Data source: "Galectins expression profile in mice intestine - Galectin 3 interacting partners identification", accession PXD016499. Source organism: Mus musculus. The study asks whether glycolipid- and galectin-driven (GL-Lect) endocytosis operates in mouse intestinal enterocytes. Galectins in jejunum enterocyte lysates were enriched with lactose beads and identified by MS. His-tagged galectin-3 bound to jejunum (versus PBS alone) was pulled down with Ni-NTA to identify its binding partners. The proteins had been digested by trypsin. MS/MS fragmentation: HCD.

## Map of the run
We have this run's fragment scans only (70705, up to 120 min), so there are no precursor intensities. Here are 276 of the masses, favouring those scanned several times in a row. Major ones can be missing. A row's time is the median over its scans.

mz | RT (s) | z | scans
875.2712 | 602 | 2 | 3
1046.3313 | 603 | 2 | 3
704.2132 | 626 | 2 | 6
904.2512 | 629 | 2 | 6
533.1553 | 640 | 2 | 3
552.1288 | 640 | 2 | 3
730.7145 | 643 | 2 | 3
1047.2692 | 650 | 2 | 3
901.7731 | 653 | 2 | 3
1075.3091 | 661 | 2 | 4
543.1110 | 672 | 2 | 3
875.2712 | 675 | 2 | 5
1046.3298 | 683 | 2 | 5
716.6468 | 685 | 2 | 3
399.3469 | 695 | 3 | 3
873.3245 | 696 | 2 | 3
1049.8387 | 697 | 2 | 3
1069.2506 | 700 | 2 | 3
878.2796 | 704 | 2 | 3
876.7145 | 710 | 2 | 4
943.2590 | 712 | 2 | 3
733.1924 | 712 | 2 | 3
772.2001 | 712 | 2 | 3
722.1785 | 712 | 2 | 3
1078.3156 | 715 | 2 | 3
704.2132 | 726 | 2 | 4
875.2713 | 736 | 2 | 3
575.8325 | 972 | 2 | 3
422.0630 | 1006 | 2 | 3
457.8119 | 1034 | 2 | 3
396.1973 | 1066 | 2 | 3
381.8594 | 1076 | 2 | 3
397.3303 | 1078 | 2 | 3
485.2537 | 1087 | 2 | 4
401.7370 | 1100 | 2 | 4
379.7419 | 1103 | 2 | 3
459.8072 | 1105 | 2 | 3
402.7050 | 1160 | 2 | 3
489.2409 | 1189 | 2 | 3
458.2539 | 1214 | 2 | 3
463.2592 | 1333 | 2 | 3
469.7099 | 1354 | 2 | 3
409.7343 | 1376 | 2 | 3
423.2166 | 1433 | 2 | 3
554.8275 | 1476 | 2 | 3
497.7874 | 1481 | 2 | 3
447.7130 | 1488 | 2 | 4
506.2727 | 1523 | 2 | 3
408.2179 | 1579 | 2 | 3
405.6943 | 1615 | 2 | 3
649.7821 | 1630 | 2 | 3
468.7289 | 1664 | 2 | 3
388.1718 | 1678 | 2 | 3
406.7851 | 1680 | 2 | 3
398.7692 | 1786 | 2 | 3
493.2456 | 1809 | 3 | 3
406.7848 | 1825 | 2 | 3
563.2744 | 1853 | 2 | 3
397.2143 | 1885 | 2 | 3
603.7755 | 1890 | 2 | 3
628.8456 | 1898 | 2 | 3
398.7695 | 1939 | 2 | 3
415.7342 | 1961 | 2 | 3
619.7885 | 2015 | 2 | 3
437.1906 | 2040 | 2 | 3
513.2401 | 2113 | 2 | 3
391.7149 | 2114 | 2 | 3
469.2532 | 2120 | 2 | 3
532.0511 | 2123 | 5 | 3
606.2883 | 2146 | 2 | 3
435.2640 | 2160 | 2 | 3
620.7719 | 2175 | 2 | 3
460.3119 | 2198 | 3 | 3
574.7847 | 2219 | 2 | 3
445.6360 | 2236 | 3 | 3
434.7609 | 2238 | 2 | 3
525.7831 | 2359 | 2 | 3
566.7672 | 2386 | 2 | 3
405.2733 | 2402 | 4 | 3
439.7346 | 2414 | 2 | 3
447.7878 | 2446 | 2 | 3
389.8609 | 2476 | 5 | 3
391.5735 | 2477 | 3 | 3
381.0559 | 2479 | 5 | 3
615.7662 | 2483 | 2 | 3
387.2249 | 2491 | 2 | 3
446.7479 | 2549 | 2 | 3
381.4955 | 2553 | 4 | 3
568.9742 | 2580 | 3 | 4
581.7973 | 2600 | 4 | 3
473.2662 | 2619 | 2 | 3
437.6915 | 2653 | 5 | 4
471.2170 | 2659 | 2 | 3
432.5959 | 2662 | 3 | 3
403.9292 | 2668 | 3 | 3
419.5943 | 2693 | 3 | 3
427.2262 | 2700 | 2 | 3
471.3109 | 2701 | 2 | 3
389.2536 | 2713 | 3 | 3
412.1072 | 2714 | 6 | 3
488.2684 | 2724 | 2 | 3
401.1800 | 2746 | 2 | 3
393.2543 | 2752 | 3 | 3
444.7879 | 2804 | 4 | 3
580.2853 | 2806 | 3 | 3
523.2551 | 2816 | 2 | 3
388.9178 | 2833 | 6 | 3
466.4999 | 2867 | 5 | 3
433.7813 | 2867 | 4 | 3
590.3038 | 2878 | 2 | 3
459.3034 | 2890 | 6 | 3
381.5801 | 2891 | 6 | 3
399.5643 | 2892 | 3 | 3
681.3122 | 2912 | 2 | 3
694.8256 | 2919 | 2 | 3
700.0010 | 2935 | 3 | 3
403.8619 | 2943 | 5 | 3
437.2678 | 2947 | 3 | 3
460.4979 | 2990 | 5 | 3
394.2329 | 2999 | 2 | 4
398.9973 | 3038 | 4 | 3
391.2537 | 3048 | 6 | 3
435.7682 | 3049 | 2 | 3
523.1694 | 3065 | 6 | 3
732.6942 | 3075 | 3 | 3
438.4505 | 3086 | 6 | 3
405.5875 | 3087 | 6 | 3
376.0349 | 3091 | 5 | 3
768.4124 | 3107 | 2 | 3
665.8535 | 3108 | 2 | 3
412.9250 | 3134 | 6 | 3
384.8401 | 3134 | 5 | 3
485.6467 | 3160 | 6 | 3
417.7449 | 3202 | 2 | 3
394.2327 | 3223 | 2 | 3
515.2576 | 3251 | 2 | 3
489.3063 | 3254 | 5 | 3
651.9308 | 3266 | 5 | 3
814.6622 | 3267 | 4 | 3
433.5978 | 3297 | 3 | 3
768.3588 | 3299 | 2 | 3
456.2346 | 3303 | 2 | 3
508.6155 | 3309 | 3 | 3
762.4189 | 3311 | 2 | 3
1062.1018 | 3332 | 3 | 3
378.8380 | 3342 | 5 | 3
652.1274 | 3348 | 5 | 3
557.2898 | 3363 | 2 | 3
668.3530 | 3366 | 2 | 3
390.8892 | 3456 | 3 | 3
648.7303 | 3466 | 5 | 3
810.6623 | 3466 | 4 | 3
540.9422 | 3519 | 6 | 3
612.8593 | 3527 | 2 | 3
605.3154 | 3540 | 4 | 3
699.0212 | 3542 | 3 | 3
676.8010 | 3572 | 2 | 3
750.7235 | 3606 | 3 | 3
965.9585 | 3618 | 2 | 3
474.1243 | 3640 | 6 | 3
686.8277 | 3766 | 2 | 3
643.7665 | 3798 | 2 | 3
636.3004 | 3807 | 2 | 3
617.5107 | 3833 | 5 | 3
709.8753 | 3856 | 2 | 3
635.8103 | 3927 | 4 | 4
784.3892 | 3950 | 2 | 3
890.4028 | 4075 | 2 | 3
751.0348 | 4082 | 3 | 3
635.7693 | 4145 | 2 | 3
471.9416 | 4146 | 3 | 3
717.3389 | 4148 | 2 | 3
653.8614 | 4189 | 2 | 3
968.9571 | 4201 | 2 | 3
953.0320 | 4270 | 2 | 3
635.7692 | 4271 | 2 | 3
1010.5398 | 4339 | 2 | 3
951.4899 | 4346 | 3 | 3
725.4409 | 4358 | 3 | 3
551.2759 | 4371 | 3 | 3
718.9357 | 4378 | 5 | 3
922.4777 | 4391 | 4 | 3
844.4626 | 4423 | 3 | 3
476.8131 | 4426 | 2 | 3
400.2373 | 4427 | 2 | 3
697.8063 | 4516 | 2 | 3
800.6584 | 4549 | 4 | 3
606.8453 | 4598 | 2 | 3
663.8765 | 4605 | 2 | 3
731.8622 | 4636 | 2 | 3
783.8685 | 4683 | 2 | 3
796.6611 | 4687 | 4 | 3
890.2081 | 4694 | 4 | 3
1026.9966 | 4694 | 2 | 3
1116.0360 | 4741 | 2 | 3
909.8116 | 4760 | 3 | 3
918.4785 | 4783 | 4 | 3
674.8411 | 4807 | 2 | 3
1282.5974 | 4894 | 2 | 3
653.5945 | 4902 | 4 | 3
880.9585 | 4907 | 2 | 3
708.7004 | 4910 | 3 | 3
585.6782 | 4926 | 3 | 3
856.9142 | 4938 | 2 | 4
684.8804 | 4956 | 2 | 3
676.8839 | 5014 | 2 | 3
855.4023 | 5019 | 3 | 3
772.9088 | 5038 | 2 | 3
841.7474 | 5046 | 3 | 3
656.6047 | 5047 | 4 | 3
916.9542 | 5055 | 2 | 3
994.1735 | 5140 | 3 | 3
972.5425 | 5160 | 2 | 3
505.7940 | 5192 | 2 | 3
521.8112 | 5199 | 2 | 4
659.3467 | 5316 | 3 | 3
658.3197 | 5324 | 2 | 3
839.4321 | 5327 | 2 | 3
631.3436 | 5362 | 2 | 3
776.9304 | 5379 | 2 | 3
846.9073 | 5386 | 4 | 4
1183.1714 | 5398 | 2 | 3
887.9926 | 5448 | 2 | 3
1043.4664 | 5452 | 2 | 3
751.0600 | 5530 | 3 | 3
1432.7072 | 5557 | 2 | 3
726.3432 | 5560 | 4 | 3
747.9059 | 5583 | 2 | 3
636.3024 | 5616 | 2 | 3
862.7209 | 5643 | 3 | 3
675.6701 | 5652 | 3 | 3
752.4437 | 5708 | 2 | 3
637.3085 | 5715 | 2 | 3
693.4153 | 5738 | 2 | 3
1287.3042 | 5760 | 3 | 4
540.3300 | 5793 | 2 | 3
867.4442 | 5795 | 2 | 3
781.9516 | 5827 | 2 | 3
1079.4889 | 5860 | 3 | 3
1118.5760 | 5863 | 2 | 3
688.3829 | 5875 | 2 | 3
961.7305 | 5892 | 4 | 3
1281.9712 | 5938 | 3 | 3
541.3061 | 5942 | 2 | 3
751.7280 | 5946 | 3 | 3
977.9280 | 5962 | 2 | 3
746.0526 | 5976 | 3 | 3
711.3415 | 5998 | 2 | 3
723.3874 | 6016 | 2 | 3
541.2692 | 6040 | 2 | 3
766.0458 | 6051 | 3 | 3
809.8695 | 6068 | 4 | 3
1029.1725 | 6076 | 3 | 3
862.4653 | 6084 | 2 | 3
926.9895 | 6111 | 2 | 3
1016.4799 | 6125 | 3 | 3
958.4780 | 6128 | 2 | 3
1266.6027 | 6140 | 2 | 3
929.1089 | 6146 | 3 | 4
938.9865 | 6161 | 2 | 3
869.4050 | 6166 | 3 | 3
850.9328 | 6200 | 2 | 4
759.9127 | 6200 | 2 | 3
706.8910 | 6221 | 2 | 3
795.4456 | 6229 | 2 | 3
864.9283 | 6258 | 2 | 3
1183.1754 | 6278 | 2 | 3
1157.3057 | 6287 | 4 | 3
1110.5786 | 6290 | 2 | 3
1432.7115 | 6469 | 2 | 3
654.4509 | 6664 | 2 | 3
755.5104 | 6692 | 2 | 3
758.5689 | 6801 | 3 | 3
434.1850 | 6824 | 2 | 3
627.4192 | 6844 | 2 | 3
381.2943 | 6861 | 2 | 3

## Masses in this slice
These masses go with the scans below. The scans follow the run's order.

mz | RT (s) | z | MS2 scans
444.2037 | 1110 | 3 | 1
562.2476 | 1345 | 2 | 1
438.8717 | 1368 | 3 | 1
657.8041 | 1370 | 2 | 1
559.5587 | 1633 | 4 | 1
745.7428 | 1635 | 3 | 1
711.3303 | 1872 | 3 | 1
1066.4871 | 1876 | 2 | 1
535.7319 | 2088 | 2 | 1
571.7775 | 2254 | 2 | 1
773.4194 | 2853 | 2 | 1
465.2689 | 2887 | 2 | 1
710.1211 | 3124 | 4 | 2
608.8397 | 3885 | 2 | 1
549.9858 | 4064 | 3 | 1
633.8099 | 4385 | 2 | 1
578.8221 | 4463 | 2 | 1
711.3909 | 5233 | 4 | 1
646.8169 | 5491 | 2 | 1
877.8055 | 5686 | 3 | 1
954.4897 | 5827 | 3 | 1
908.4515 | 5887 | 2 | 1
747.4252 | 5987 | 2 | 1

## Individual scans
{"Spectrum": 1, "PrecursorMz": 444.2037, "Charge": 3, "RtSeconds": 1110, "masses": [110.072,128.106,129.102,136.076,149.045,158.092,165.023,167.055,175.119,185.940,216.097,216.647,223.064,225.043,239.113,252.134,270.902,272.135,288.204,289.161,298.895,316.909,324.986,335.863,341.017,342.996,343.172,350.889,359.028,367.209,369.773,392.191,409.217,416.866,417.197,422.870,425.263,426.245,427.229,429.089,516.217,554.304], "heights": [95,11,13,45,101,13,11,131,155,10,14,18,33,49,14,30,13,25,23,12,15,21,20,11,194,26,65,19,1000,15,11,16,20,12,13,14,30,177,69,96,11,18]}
Labelled peaks:
- 175.119: y1 +R
- 288.204: y2 +I
- 425.263: y3 +H
- 554.304: y4 +E
- 239.113: b2 +HT
- 516.217: b4 +NY
- 158.092: y1-NH3
- 422.870: precursor-CH4SO+++
- 110.072: imm. H
- 136.076: imm. Y
Call: HTNYNM(ox)EHIR, high, 99%

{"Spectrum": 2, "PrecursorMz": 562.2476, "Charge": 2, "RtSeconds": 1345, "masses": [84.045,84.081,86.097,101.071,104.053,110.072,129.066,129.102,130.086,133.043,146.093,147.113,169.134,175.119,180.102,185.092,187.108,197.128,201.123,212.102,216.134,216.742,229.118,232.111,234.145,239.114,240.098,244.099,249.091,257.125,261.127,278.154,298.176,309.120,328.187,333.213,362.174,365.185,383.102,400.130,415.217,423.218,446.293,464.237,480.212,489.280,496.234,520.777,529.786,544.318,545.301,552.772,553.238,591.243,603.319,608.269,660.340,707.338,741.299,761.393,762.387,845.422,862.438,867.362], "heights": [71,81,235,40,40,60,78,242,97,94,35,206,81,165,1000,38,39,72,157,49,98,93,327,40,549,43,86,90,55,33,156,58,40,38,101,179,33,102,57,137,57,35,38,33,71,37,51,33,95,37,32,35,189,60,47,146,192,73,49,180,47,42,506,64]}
Labelled peaks:
- 147.113: y1 +K
- 278.154: y2 +M
- 365.185: y3 +S
- 480.212: y4 +D
- 608.269: y5 +Q
- 707.338: y6 +V
- 867.362: y7 +C(cam)
- 257.125: b2 +QQ
- 129.102: y1-H2O
- 130.086: y1-NH3
- 261.127: y2-NH3
- 591.243: y5-NH3
- 239.114: b2-H2O
- 240.098: b2-NH3
- 400.130: b3-NH3
- 741.299: b6-H2O
- 101.071: a1
- 553.238: precursor-H2O++
- 84.045: imm. Q-NH3
- 84.081: imm. K-NH3
- 104.053: imm. M
- 133.043: imm. C(cam)
Call: QQC(cam)VQDSMK, high, 99%

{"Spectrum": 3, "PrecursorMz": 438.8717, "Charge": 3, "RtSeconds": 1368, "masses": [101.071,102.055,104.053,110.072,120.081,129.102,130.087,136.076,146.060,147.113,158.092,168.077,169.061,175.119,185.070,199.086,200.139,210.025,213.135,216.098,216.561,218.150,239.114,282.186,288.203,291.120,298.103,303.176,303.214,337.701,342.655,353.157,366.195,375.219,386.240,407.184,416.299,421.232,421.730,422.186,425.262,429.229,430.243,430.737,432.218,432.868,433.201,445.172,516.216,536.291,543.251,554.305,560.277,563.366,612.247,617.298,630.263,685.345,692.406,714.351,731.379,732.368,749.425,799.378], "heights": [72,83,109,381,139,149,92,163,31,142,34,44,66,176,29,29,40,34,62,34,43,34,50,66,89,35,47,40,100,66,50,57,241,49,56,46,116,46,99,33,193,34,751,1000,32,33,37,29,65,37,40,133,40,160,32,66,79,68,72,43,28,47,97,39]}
Compared with scan 1, this peptide measures about 16.00 Da lighter. Shared peaks include that scan's b2, b4, y1, y2, y3 and y4.
Labelled peaks:
- 175.119: y1 +R
- 288.203: y2 +I
- 425.262: y3 +H
- 213.135: y3++
- 554.305: y4 +E
- 685.345: y5 +M
- 239.114: b2 +HT
- 353.157: b3 +N
- 516.216: b4 +Y
- 630.263: b5 +N
- 158.092: y1-NH3
- 536.291: y4-H2O
- 168.077: b3-H2O++
- 612.247: b5-H2O
- 432.868: precursor-H2O+++
- 433.201: precursor-NH3+++
- 102.055: imm. E
- 104.053: imm. M
- 110.072: imm. H
- 136.076: imm. Y
Call: HTNYNMEHIR, high, 99%

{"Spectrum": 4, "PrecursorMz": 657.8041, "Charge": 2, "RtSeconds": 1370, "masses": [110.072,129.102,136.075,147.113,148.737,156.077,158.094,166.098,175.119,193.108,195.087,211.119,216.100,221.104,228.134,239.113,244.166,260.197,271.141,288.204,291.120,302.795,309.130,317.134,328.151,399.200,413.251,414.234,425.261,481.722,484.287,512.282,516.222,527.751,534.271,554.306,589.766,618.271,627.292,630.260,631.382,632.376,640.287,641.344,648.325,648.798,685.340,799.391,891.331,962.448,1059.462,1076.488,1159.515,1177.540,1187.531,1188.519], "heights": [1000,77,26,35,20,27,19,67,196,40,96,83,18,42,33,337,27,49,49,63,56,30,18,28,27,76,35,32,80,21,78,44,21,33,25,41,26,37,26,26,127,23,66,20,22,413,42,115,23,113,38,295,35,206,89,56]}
Same neutral mass as scan 3, at another charge and at about the same time. Shared peaks include that scan's b2, b4, b5, y1, y2, y3, y4 and y5.
Labelled peaks:
- 175.119: y1 +R
- 288.204: y2 +I
- 425.261: y3 +H
- 554.306: y4 +E
- 685.340: y5 +M
- 799.391: y6 +N
- 962.448: y7 +Y
- 481.722: y7++
- 1076.488: y8 +N
- 1177.540: y9 +T
- 239.113: b2 +HT
- 516.222: b4 +NY
- 630.260: b5 +N
- 158.094: y1-NH3
- 1059.462: y8-NH3
- 1159.515: y9-H2O
- 221.104: b2-H2O
- 211.119: a2
- 648.798: precursor-H2O++
- 216.100: internal TN
- 110.072: imm. H
- 136.075: imm. Y
Call: HTNYNMEHIR, high, 99%

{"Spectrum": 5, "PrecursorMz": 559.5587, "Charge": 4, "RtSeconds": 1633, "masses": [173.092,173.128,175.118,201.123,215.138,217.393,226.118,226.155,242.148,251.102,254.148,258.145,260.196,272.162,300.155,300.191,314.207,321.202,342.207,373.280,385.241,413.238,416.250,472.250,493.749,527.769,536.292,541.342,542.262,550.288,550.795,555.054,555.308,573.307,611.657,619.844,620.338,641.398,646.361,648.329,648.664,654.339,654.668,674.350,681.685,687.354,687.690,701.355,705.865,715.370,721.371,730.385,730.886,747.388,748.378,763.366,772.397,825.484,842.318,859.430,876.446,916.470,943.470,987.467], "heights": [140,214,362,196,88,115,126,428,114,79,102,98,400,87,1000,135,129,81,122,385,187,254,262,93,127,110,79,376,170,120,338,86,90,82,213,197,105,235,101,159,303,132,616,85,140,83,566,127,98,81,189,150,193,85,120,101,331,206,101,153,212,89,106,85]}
Labelled peaks:
- 416.250: y4
- 641.398: y6 +PK
- 321.202: y6++
- 825.484: y8 +PS
- 413.238: y8++
- 619.844: y12++
- 701.355: b7
- 772.397: b8 +A
- 705.865: b14++
- 555.054: precursor-H2O++++
- 555.308: precursor-NH3++++
Call: SGPKPFSAPKPQTSPSPKPATK, fairly high, 90%

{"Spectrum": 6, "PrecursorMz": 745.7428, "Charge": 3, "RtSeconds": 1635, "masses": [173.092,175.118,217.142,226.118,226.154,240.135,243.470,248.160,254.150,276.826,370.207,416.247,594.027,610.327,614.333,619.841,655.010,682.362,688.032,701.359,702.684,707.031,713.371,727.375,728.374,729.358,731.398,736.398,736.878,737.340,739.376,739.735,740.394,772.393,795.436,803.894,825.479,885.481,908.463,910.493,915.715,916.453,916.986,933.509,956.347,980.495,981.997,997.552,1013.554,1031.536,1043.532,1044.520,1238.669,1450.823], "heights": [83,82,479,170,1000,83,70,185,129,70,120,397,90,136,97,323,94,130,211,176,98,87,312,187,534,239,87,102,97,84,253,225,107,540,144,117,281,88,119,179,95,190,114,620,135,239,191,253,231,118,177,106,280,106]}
Same neutral mass as scan 5, in a different charge state and at about the same time. The peaks in common include that scan's b7, b8, y4, y8 and y12++.
Labelled peaks:
- 248.160: y2 +TK
- 416.247: y4 +PA
- 825.479: y8
- 1013.554: y10 +TS
- 1238.669: y12 +PQ
- 619.841: y12++
- 933.509: y18++
- 370.207: b4
- 614.333: b6 +PF
- 701.359: b7 +S
- 772.393: b8 +A
- 997.552: b10 +PK
- 910.493: b18++
- 739.735: precursor-H2O+++
Call: SGPKPFSAPKPQTSPSPKPATK, fairly high, 90%

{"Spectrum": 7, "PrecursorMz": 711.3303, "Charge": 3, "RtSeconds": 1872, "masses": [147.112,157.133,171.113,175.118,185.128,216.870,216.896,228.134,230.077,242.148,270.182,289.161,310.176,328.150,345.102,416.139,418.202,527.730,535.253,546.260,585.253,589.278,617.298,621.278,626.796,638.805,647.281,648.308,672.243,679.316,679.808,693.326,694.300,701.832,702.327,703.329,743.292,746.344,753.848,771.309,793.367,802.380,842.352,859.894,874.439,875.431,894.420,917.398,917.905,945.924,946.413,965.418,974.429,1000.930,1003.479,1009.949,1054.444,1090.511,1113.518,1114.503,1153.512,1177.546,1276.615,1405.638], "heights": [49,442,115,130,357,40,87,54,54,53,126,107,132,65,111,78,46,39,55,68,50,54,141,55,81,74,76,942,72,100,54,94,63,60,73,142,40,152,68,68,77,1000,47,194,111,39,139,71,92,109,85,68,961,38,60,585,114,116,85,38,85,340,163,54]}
Labelled peaks:
- 175.118: y1 +R
- 289.161: y2 +N
- 418.202: y3 +E
- 546.260: y4 +Q
- 617.298: y5 +A
- 746.344: y6 +E
- 874.439: y7 +K
- 1003.479: y8 +E
- 1090.511: y9 +S
- 1177.546: y10 +S
- 589.278: y10++
- 1276.615: y11 +V
- 638.805: y11++
- 1405.638: y12 +E
- 703.329: y12++
- 753.848: y13++ +T
- 802.380: y14++ +P
- 859.894: y15++ +D
- 917.398: y16++ +D
- 945.924: y17++ +G
- 974.429: y18++ +G
- 1009.949: y19++ +A
- 185.128: b2 +IA
- 242.148: b3 +G
- 793.367: y14-H2O++
- 965.418: y18-H2O++
- 1000.930: y19-H2O++
- 157.133: a2
- 230.077: internal GGD
- 328.150: internal PTE
- 345.102: internal GGDD
- 917.905: y16++ M+1
Call: IAGGDDPTEVSSEKEAQENR, high, 99%
Likely also present: AVVVC(cam)PKDEDYK (2+), giving y1 147.112, b2 171.113, b3 270.182, y2 310.176, y7 894.420, y8 1054.444, b10 1113.518, y9 1153.512

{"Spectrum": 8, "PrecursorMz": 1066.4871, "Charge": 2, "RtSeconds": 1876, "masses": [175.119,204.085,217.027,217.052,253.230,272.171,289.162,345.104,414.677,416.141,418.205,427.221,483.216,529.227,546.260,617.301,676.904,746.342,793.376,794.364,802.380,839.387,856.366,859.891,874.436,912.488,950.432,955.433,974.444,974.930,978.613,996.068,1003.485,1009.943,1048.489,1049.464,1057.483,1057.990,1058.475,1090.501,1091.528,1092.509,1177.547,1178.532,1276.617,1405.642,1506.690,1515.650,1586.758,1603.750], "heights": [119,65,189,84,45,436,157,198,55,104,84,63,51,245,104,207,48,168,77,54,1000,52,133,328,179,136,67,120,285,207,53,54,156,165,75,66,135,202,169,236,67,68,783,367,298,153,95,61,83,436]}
Same neutral mass as scan 7, at another charge and at about the same time. The peaks in common include that scan's y9, y10, y11, y12, y14++, y15++, y18++ and y19++.
Labelled peaks:
- 175.119: y1 +R
- 289.162: y2 +N
- 418.205: y3 +E
- 546.260: y4 +Q
- 617.301: y5 +A
- 746.342: y6 +E
- 874.436: y7 +K
- 1003.485: y8 +E
- 1090.501: y9 +S
- 1177.547: y10 +S
- 1276.617: y11 +V
- 1405.642: y12 +E
- 1506.690: y13 +T
- 1603.750: y14 +P
- 802.380: y14++
- 859.891: y15++ +D
- 974.444: y18++ +GGD
- 1009.943: y19++ +A
- 529.227: b6
- 856.366: b9 +PTE
- 955.433: b10 +V
- 1586.758: y14-NH3
- 793.376: y14-H2O++
- 1057.483: precursor-H2O++
- 1057.990: precursor-NH3++
- 345.104: internal GGDD
- 427.221: internal PTEV
Call: IAGGDDPTEVSSEKEAQENR, high, 99%

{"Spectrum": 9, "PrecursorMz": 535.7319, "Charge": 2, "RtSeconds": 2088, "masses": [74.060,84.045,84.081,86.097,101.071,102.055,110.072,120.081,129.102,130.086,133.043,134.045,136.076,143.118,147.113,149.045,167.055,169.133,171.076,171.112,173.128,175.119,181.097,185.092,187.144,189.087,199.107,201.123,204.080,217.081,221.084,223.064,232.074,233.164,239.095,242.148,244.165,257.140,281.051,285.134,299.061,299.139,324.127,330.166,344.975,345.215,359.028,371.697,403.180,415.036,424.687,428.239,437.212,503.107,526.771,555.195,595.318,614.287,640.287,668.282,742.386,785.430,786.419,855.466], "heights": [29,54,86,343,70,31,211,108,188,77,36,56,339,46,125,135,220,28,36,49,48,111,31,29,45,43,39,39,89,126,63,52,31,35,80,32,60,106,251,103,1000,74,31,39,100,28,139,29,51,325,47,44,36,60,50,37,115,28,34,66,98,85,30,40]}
Labelled peaks:
- 134.045: y1 +D
- 403.180: y4 +PTA
- 232.074: b2 +C(cam)A
- 555.195: b5 +ADH
- 668.282: b6 +L
- 424.687: b8-H2O++
- 133.043: a1
- 204.080: a2
- 640.287: a6
- 74.060: imm. T
- 86.097: imm. L/I
- 110.072: imm. H
Call: C(cam)AADHLPTAD, fairly high, 90%

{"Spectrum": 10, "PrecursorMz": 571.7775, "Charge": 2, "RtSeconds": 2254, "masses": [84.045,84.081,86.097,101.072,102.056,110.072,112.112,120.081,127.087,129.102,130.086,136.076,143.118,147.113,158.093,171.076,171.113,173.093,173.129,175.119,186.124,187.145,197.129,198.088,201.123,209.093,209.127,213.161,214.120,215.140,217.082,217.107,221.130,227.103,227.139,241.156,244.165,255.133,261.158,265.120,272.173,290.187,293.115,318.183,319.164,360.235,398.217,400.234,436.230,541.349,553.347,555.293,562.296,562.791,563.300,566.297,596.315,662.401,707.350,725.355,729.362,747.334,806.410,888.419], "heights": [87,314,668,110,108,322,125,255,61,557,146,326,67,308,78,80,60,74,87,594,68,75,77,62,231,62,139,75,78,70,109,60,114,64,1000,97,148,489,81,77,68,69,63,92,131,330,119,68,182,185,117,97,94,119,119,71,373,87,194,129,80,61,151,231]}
Labelled peaks:
- 147.113: y1 +K
- 261.158: y3 +GG
- 398.217: y4 +H
- 596.315: y6 +PT
- 725.355: y7 +E
- 888.419: y8 +Y
- 255.133: b2 +(+26)-DL
- 129.102: y1-H2O
- 130.086: y1-NH3
- 186.124: y2-H2O
- 707.350: y7-H2O
- 227.139: a2
- 209.093: internal EP-H2O
- 227.103: internal EP
- 265.120: internal YE-CO
- 293.115: internal YE
- 84.045: imm. E-H2O
- 84.081: imm. K-NH3
- 86.097: imm. L/I
- 102.056: imm. E
- 110.072: imm. H
- 136.076: imm. Y
Call: (+26)-DLYEPTHGGK, medium, 80% or none of these, very low, 20%

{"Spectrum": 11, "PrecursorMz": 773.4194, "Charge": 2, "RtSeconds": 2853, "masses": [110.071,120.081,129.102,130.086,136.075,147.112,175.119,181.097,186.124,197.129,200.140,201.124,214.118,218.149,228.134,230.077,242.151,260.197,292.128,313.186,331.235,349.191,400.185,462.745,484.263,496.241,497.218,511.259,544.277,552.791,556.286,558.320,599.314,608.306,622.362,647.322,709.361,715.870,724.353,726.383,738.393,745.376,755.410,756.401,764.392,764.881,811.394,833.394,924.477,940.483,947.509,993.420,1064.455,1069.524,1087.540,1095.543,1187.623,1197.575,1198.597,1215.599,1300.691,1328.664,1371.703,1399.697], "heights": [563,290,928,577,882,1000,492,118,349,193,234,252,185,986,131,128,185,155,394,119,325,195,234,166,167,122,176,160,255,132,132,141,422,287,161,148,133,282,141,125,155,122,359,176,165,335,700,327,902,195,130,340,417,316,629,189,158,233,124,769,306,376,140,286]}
Labelled peaks:
- 147.112: y1 +K
- 218.149: y2 +A
- 331.235: y3 +I
- 622.362: y5 +YQ
- 947.509: y8 +PDI
- 599.314: b5
- 811.394: b7 +PD
- 924.477: b8 +I
- 462.745: b8++
- 1087.540: b9 +Y
- 544.277: b9++
- 1215.599: b10 +Q
- 608.306: b10++
- 1328.664: b11 +I
- 1399.697: b12 +A
- 129.102: y1-H2O
- 130.086: y1-NH3
- 200.140: y2-H2O
- 201.124: y2-NH3
- 1069.524: b9-H2O
- 1197.575: b10-H2O
- 1198.597: b10-NH3
- 1300.691: a11
- 242.151: internal QI
- 292.128: internal YQ
- 313.186: internal QIA
- 136.075: imm. Y
Call: LAREEPDIYQIAK, high, 99%
Likely also present: QFSHLIETTAQAC(cam)GEYAHTR (3+), giving y1 175.119, y4 484.263, y5 647.322, y7 833.394, y8 993.420, y9 1064.455

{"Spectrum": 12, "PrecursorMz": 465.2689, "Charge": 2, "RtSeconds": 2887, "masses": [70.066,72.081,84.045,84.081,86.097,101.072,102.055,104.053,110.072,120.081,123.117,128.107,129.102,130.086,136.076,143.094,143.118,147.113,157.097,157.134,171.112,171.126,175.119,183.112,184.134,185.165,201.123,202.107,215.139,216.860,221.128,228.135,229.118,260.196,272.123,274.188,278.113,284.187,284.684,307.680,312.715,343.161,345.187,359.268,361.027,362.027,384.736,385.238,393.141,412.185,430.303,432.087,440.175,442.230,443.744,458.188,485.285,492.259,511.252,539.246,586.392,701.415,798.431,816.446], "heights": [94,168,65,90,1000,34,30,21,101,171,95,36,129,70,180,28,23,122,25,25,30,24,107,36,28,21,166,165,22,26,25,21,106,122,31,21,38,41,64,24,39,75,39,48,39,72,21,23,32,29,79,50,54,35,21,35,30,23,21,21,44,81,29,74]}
Labelled peaks:
- 147.113: y1 +K
- 260.196: y2 +I
- 228.135: b2 +K(ac)G
- 343.161: b3 +D
- 129.102: y1-H2O
- 130.086: y1-NH3
- 143.118: a1
- 72.081: imm. V
- 84.081: imm. K-NH3
- 86.097: imm. L/I
Call: K(ac)GDIVDIK, very low, 15% or LDIQEALK, very low, 10% or (ac)-KGDIVDIK, very low, 5% or none of these, medium, 70%

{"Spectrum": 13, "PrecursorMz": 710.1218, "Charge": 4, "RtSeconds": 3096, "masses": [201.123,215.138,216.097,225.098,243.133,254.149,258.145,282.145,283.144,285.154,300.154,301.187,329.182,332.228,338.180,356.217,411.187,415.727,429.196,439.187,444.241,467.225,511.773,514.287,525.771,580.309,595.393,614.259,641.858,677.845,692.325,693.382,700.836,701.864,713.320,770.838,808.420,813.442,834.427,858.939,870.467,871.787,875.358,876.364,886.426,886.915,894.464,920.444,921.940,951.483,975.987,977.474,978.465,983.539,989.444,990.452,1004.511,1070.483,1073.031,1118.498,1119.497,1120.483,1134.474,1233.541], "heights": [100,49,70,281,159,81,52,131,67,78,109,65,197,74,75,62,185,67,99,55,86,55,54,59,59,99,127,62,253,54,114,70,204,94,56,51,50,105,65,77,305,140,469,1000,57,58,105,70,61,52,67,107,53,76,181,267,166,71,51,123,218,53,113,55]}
Labelled peaks:
- 332.228: y3 +GKK
- 641.858: y12++
- 808.420: y15++ +FAD
- 858.939: y16++ +T
- 894.464: y17++ +A
- 975.987: y18++ +Y
- 1004.511: y19++ +G
- 1073.031: y20++ +H
- 871.787: y24+++
- 225.098: b2 +SH
- 338.180: b3 +I
- 467.225: b4 +E
- 580.309: b5 +I
- 693.382: b6 +I
- 415.727: b7++ +H
- 444.241: b8++ +G
- 525.771: b9++ +Y
- 329.182: y6-H2O++
- 356.217: internal IEI
Call: SHIEIIHGYATFADGPRPTVEVN(deam)GKK, medium, 80% or none of these, very low, 20%

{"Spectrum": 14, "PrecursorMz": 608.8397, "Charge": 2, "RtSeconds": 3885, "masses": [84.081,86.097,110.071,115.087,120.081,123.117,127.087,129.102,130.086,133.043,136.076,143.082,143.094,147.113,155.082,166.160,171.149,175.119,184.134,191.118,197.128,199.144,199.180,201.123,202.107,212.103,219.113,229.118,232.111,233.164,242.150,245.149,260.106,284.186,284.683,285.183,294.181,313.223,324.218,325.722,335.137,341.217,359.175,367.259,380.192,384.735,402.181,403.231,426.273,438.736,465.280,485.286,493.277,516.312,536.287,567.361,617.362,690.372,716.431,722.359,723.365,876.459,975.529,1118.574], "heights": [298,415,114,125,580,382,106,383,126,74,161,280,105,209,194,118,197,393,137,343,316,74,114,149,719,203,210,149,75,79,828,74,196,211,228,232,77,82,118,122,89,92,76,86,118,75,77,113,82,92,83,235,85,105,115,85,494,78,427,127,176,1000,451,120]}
Labelled peaks:
- 175.119: y1 +R
- 403.231: y3 +LD
- 516.312: y4 +L
- 617.362: y5 +T
- 716.431: y6 +V
- 876.459: y7 +C(cam)
- 438.736: y7++
- 975.529: y8 +V
- 143.082: b2 +AA
- 242.150: b3 +V
- 341.217: b4 +V
- 115.087: a2
- 313.223: a4
- 359.175: internal VVC(cam)
- 86.097: imm. L/I
- 133.043: imm. C(cam)
Call: AAVVC(cam)VTLLDR, high, 99%

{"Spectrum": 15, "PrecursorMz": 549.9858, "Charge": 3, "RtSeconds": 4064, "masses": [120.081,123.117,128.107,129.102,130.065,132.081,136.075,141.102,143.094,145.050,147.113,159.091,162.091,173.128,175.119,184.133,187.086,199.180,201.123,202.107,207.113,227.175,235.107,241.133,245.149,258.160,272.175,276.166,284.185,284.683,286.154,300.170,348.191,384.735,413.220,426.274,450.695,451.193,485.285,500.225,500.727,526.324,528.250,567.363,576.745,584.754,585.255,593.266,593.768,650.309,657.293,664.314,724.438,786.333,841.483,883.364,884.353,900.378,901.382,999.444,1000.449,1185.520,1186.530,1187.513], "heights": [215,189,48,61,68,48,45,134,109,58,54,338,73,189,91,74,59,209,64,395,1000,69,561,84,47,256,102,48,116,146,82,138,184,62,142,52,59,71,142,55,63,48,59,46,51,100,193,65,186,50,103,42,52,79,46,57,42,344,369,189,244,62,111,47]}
Labelled peaks:
- 147.113: y1 +K
- 724.438: y6
- 201.123: b2 +TV
- 129.102: y1-H2O
- 173.128: a2
Call: TVSGVNGPLVILDHVK, low, 40% or none of these, low, 60%
Likely also present: SFLIWVNEEDHTR (3+), giving y1 175.119, b2 235.107, y2 276.166, b3 348.191, y4 528.250, y5 657.293, y6 786.333, y7 900.378, y8 999.444, y9 1185.520

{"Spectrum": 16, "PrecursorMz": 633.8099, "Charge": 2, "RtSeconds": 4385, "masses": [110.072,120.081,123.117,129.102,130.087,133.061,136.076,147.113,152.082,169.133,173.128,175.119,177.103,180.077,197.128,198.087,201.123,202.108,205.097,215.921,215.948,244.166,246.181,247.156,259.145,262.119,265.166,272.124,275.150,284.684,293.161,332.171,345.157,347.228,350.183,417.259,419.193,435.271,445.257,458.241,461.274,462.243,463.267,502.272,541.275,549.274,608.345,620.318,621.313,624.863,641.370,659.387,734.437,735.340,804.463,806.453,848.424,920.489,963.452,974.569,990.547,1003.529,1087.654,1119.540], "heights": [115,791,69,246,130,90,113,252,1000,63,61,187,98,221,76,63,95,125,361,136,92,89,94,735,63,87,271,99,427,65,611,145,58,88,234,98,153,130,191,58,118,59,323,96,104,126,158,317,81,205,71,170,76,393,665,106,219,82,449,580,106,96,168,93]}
Labelled peaks:
- 175.119: y1 +R
- 462.243: y3 +TW
- 549.274: y4 +S
- 620.318: y5 +A
- 735.340: y6 +D
- 848.424: y7 +L
- 963.452: y8 +D
- 1119.540: y10 +GV
- 205.097: b2 +FG
- 419.193: b4 +VD
- 177.103: a2
- 272.124: internal GVD
- 120.081: imm. F
Call: FGVDLDASTWR, high, 99%

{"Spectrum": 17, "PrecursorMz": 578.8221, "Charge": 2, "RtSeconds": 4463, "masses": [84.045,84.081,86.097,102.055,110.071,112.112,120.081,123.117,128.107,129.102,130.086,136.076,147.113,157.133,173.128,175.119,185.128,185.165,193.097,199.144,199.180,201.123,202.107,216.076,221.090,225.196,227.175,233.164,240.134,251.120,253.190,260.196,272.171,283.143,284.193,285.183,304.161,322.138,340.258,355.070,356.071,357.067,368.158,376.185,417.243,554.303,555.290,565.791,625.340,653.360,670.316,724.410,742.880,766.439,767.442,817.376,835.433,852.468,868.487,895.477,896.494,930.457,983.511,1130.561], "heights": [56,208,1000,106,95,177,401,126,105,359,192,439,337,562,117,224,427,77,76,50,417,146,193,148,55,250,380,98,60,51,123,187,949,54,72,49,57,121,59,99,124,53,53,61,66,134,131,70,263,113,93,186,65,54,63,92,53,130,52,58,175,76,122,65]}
Labelled peaks:
- 175.119: y1 +R
- 272.171: y2 +P
- 555.290: y5 +APD
- 670.316: y6 +D
- 817.376: y7 +F
- 930.457: y8 +L
- 227.175: b2 +LL
- 340.258: b3 +L
- 199.180: a2
- 376.185: internal LFD
- 86.097: imm. L/I
- 120.081: imm. F
Call: LLLFDAPDPR, high, 99%
Likely also present: ALVTGYFMQVAHLER (3+), giving b2 185.128, y2 304.161, y3 417.243, y4 554.303, y5 625.340, y6 724.410, y7 852.468, y8 983.511

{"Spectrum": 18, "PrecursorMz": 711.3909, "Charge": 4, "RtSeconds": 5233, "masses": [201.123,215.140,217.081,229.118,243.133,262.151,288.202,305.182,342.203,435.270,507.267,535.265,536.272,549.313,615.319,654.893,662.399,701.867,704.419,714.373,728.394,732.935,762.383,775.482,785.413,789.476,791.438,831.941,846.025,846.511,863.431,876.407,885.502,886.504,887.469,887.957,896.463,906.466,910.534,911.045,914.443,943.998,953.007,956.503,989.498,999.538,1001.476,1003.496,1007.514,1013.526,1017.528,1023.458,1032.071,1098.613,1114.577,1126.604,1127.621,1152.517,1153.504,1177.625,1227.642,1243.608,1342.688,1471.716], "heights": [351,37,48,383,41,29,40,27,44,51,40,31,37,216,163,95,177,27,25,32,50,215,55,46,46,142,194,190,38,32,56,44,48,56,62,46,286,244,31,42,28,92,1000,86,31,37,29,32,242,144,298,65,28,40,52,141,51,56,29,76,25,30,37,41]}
Labelled peaks:
- 615.319: y6
- 762.383: y7 +F
- 863.431: y8 +T
- 1023.458: y9 +C(cam)
- 1152.517: y10 +E
- 654.893: b13++
- 704.419: b14++ +V
- 732.935: b15++ +G
- 789.476: b16++ +L
- 846.025: b17++ +L
- 910.534: b18++ +E
- 1032.071: b20-H2O++
Call: RPLRSSGVALSIAVGLLEC(cam)TFPNTGAR, fairly high, 90%
Likely also present: VELESRLEGLTDEINFLR (3+), giving b2 229.118, y2 288.202, b3 342.203, y3 435.270, y4 549.313, y5 662.399, b6 714.373, y6 791.438, y7 906.466, b8 956.503, y8 1007.514, b9 1013.526, b10 1126.604, b12 1342.688, b13 1471.716

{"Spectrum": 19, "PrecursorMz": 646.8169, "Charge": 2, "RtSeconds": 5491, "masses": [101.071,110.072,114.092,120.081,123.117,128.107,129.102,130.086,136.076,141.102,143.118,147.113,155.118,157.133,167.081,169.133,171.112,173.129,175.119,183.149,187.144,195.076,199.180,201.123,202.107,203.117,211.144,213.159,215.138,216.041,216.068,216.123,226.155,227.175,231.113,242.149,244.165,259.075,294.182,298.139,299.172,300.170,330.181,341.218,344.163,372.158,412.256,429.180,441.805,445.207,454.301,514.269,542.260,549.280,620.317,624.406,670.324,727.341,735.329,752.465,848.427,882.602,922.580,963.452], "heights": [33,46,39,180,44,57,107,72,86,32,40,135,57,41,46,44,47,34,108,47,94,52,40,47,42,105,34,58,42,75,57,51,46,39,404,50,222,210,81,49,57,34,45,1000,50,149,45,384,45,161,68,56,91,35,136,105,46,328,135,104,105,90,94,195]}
Compared with scan 16, this peptide measures about 26.01 Da heavier. Shared peaks include scan 16's y1, y4, y5, y7 and y8. Shifted by that mass: scan 16's b2 to 231.113, b4 to 445.207.
Labelled peaks:
- 175.119: y1 +R
- 549.280: y4 +STW
- 620.317: y5 +A
- 848.427: y7 +LD
- 963.452: y8 +D
- 231.113: b2 +(+26)-FG
- 330.181: b3 +V
- 445.207: b4 +D
- 203.117: a2
- 120.081: imm. F
Call: (+26)-FGVDLDASTWR, fairly high, 85% or none of these, very low, 15%

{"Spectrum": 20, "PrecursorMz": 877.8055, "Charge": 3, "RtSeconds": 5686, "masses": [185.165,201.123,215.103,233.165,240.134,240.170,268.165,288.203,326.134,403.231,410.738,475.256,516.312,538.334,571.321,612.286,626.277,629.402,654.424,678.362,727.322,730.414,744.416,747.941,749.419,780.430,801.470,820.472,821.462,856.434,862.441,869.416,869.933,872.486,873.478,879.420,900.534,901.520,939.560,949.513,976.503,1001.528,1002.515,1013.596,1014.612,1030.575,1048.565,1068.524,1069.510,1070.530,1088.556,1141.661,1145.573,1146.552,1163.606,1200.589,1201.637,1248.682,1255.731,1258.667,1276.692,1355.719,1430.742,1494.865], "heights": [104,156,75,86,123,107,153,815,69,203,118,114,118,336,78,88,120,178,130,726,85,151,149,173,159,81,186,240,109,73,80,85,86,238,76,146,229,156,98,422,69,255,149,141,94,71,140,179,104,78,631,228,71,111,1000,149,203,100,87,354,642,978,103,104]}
Labelled peaks:
- 288.203: y2 +LR
- 403.231: y3 +D
- 516.312: y4 +L
- 629.402: y5 +L
- 744.416: y6 +D
- 872.486: y7 +Q
- 1001.528: y8 +E
- 1088.556: y9 +S
- 1201.637: y10 +L
- 1258.667: y11 +G
- 1355.719: y12 +P
- 678.362: y12++
- 538.334: b5
- 749.419: b7 +PN
- 820.472: b8 +A
- 410.738: b8++
- 949.513: b9 +E
- 475.256: b9++
- 1048.565: b10 +V
- 1163.606: b11 +D
- 1276.692: b12 +L
- 1430.742: b14 +PG
- 1030.575: b10-H2O
- 201.123: internal LS
- 215.103: internal VD
- 268.165: internal LPG
- 626.277: internal PNAEVD
Call: (+26)-KGVNLPNAEVDLPGLSEQDLLDLR, very low, 35% or none of these, medium, 65%

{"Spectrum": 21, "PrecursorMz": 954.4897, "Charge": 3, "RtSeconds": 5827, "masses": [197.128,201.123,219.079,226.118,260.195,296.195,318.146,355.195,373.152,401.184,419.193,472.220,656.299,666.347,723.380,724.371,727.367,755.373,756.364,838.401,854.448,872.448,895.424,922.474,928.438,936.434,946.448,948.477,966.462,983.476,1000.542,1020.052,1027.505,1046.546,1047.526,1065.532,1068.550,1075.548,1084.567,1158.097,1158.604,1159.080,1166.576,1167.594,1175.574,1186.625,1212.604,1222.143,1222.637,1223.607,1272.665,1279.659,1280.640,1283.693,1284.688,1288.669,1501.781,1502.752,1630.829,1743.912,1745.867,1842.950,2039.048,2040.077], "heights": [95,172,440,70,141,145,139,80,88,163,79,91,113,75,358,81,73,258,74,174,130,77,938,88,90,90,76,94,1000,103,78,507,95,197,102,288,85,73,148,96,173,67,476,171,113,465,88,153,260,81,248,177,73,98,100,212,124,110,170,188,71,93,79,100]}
Labelled peaks:
- 260.195: y2 +LK
- 1046.546: y9
- 1175.574: y10 +E
- 1288.669: y11 +L
- 1501.781: y13 +NV
- 1630.829: y14 +E
- 1743.912: y15 +I
- 872.448: y15++
- 1842.950: y16 +V
- 1020.052: y18++ +PV
- 1084.567: y19++ +E
- 1158.097: y20++ +F
- 1186.625: y21++ +G
- 1222.143: y22++ +A
- 1272.665: y23++ +T
- 219.079: b2 +SM
- 318.146: b3 +V
- 419.193: b4 +T
- 401.184: b4-H2O
- 472.220: b5-H2O
- 948.477: precursor-H2O+++
- 296.195: internal PVV
- 1158.604: y20++ M+1
- 1222.637: y22++ M+1
Call: SMVTAGFEPVVIENVLEGDELRTDLK, high, 99%

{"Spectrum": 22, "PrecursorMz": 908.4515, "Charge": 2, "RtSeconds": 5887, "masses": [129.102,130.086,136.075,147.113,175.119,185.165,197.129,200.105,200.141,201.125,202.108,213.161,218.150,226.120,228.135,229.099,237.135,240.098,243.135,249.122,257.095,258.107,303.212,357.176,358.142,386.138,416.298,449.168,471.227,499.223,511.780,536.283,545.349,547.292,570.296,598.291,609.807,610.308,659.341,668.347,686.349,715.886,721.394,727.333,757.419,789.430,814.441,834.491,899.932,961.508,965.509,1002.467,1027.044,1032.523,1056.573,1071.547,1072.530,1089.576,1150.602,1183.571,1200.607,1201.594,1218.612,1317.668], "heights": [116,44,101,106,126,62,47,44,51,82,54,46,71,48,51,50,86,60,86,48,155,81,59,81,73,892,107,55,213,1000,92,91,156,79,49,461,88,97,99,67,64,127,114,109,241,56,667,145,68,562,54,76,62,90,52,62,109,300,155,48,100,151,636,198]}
Labelled peaks:
- 147.113: y1 +K
- 303.212: y2 +R
- 416.298: y3 +L
- 757.419: y6 +PDE
- 814.441: y7 +G
- 961.508: y8 +F
- 1089.576: y9 +Q
- 1218.612: y10 +E
- 609.807: y10++
- 1317.668: y11 +V
- 659.341: y11++
- 715.886: y12++ +L
- 257.095: b2 +C(pyrocam)L
- 386.138: b3 +E
- 499.223: b4 +L
- 598.291: b5 +V
- 727.333: b6 +E
- 1002.467: b8 +QF
- 129.102: y1-H2O
- 130.086: y1-NH3
- 1071.547: y9-H2O
- 1072.530: y9-NH3
- 536.283: y9-H2O++
- 1200.607: y10-H2O
- 1201.594: y10-NH3
- 229.099: a2
- 358.142: a3
- 471.227: a4
- 570.296: a5
- 899.932: precursor-NH3++
- 185.165: internal LV-CO
- 213.161: internal LV
- 240.098: internal EQ-H2O
- 243.135: internal LE
- 258.107: internal EQ
- 357.176: internal VEQ
- 610.308: y10++ M+1
Call: C(pyrocam)LELVEQFGPDELRK, medium, 75% or none of these, very low, 25%

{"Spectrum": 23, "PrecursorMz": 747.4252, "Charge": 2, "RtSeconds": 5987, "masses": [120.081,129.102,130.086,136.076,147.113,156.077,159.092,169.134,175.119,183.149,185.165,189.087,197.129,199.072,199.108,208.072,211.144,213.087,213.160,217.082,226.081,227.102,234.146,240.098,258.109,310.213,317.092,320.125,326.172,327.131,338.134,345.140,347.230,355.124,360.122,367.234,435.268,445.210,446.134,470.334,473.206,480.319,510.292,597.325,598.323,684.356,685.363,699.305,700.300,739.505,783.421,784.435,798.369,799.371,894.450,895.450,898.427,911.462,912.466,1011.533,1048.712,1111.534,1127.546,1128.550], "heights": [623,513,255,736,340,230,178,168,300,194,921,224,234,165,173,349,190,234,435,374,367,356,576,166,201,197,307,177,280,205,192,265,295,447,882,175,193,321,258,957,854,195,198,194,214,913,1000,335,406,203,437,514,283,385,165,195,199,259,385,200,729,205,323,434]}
Labelled peaks:
- 147.113: y1 +K
- 470.334: y4 +PIL
- 739.505: y7 +GLV
- 1048.712: y10 +PVI
- 317.092: b2 +(ac)-NC(cam)
- 446.134: b3 +E
- 129.102: y1-H2O
- 130.086: y1-NH3
Call: (ac)-NC(cam)EPVIGLVPILK, low, 40% or none of these, low, 60%

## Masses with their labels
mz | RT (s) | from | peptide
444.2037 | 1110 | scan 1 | HTNYNM(ox)EHIR
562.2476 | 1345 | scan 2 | QQC(cam)VQDSMK
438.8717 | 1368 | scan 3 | HTNYNMEHIR
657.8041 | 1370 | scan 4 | HTNYNMEHIR
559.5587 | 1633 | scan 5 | SGPKPFSAPKPQTSPSPKPATK
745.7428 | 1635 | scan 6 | SGPKPFSAPKPQTSPSPKPATK
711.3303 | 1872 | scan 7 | IAGGDDPTEVSSEKEAQENR
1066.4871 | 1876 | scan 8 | IAGGDDPTEVSSEKEAQENR
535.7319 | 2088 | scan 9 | C(cam)AADHLPTAD
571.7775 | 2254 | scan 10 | (+26)-DLYEPTHGGK (uncertain)
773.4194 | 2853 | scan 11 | LAREEPDIYQIAK
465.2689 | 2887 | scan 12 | K(ac)GDIVDIK (only a guess)
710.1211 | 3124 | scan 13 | SHIEIIHGYATFADGPRPTVEVN(deam)GKK (uncertain)
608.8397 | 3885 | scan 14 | AAVVC(cam)VTLLDR
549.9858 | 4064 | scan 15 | TVSGVNGPLVILDHVK (only a guess)
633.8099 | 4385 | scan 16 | FGVDLDASTWR
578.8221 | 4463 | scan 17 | LLLFDAPDPR
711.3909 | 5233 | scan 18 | RPLRSSGVALSIAVGLLEC(cam)TFPNTGAR
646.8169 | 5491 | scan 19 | (+26)-FGVDLDASTWR
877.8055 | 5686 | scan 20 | (+26)-KGVNLPNAEVDLPGLSEQDLLDLR (only a guess)
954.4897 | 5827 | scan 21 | SMVTAGFEPVVIENVLEGDELRTDLK
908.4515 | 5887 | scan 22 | C(pyrocam)LELVEQFGPDELRK (uncertain)
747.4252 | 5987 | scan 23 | (ac)-NC(cam)EPVIGLVPILK (only a guess)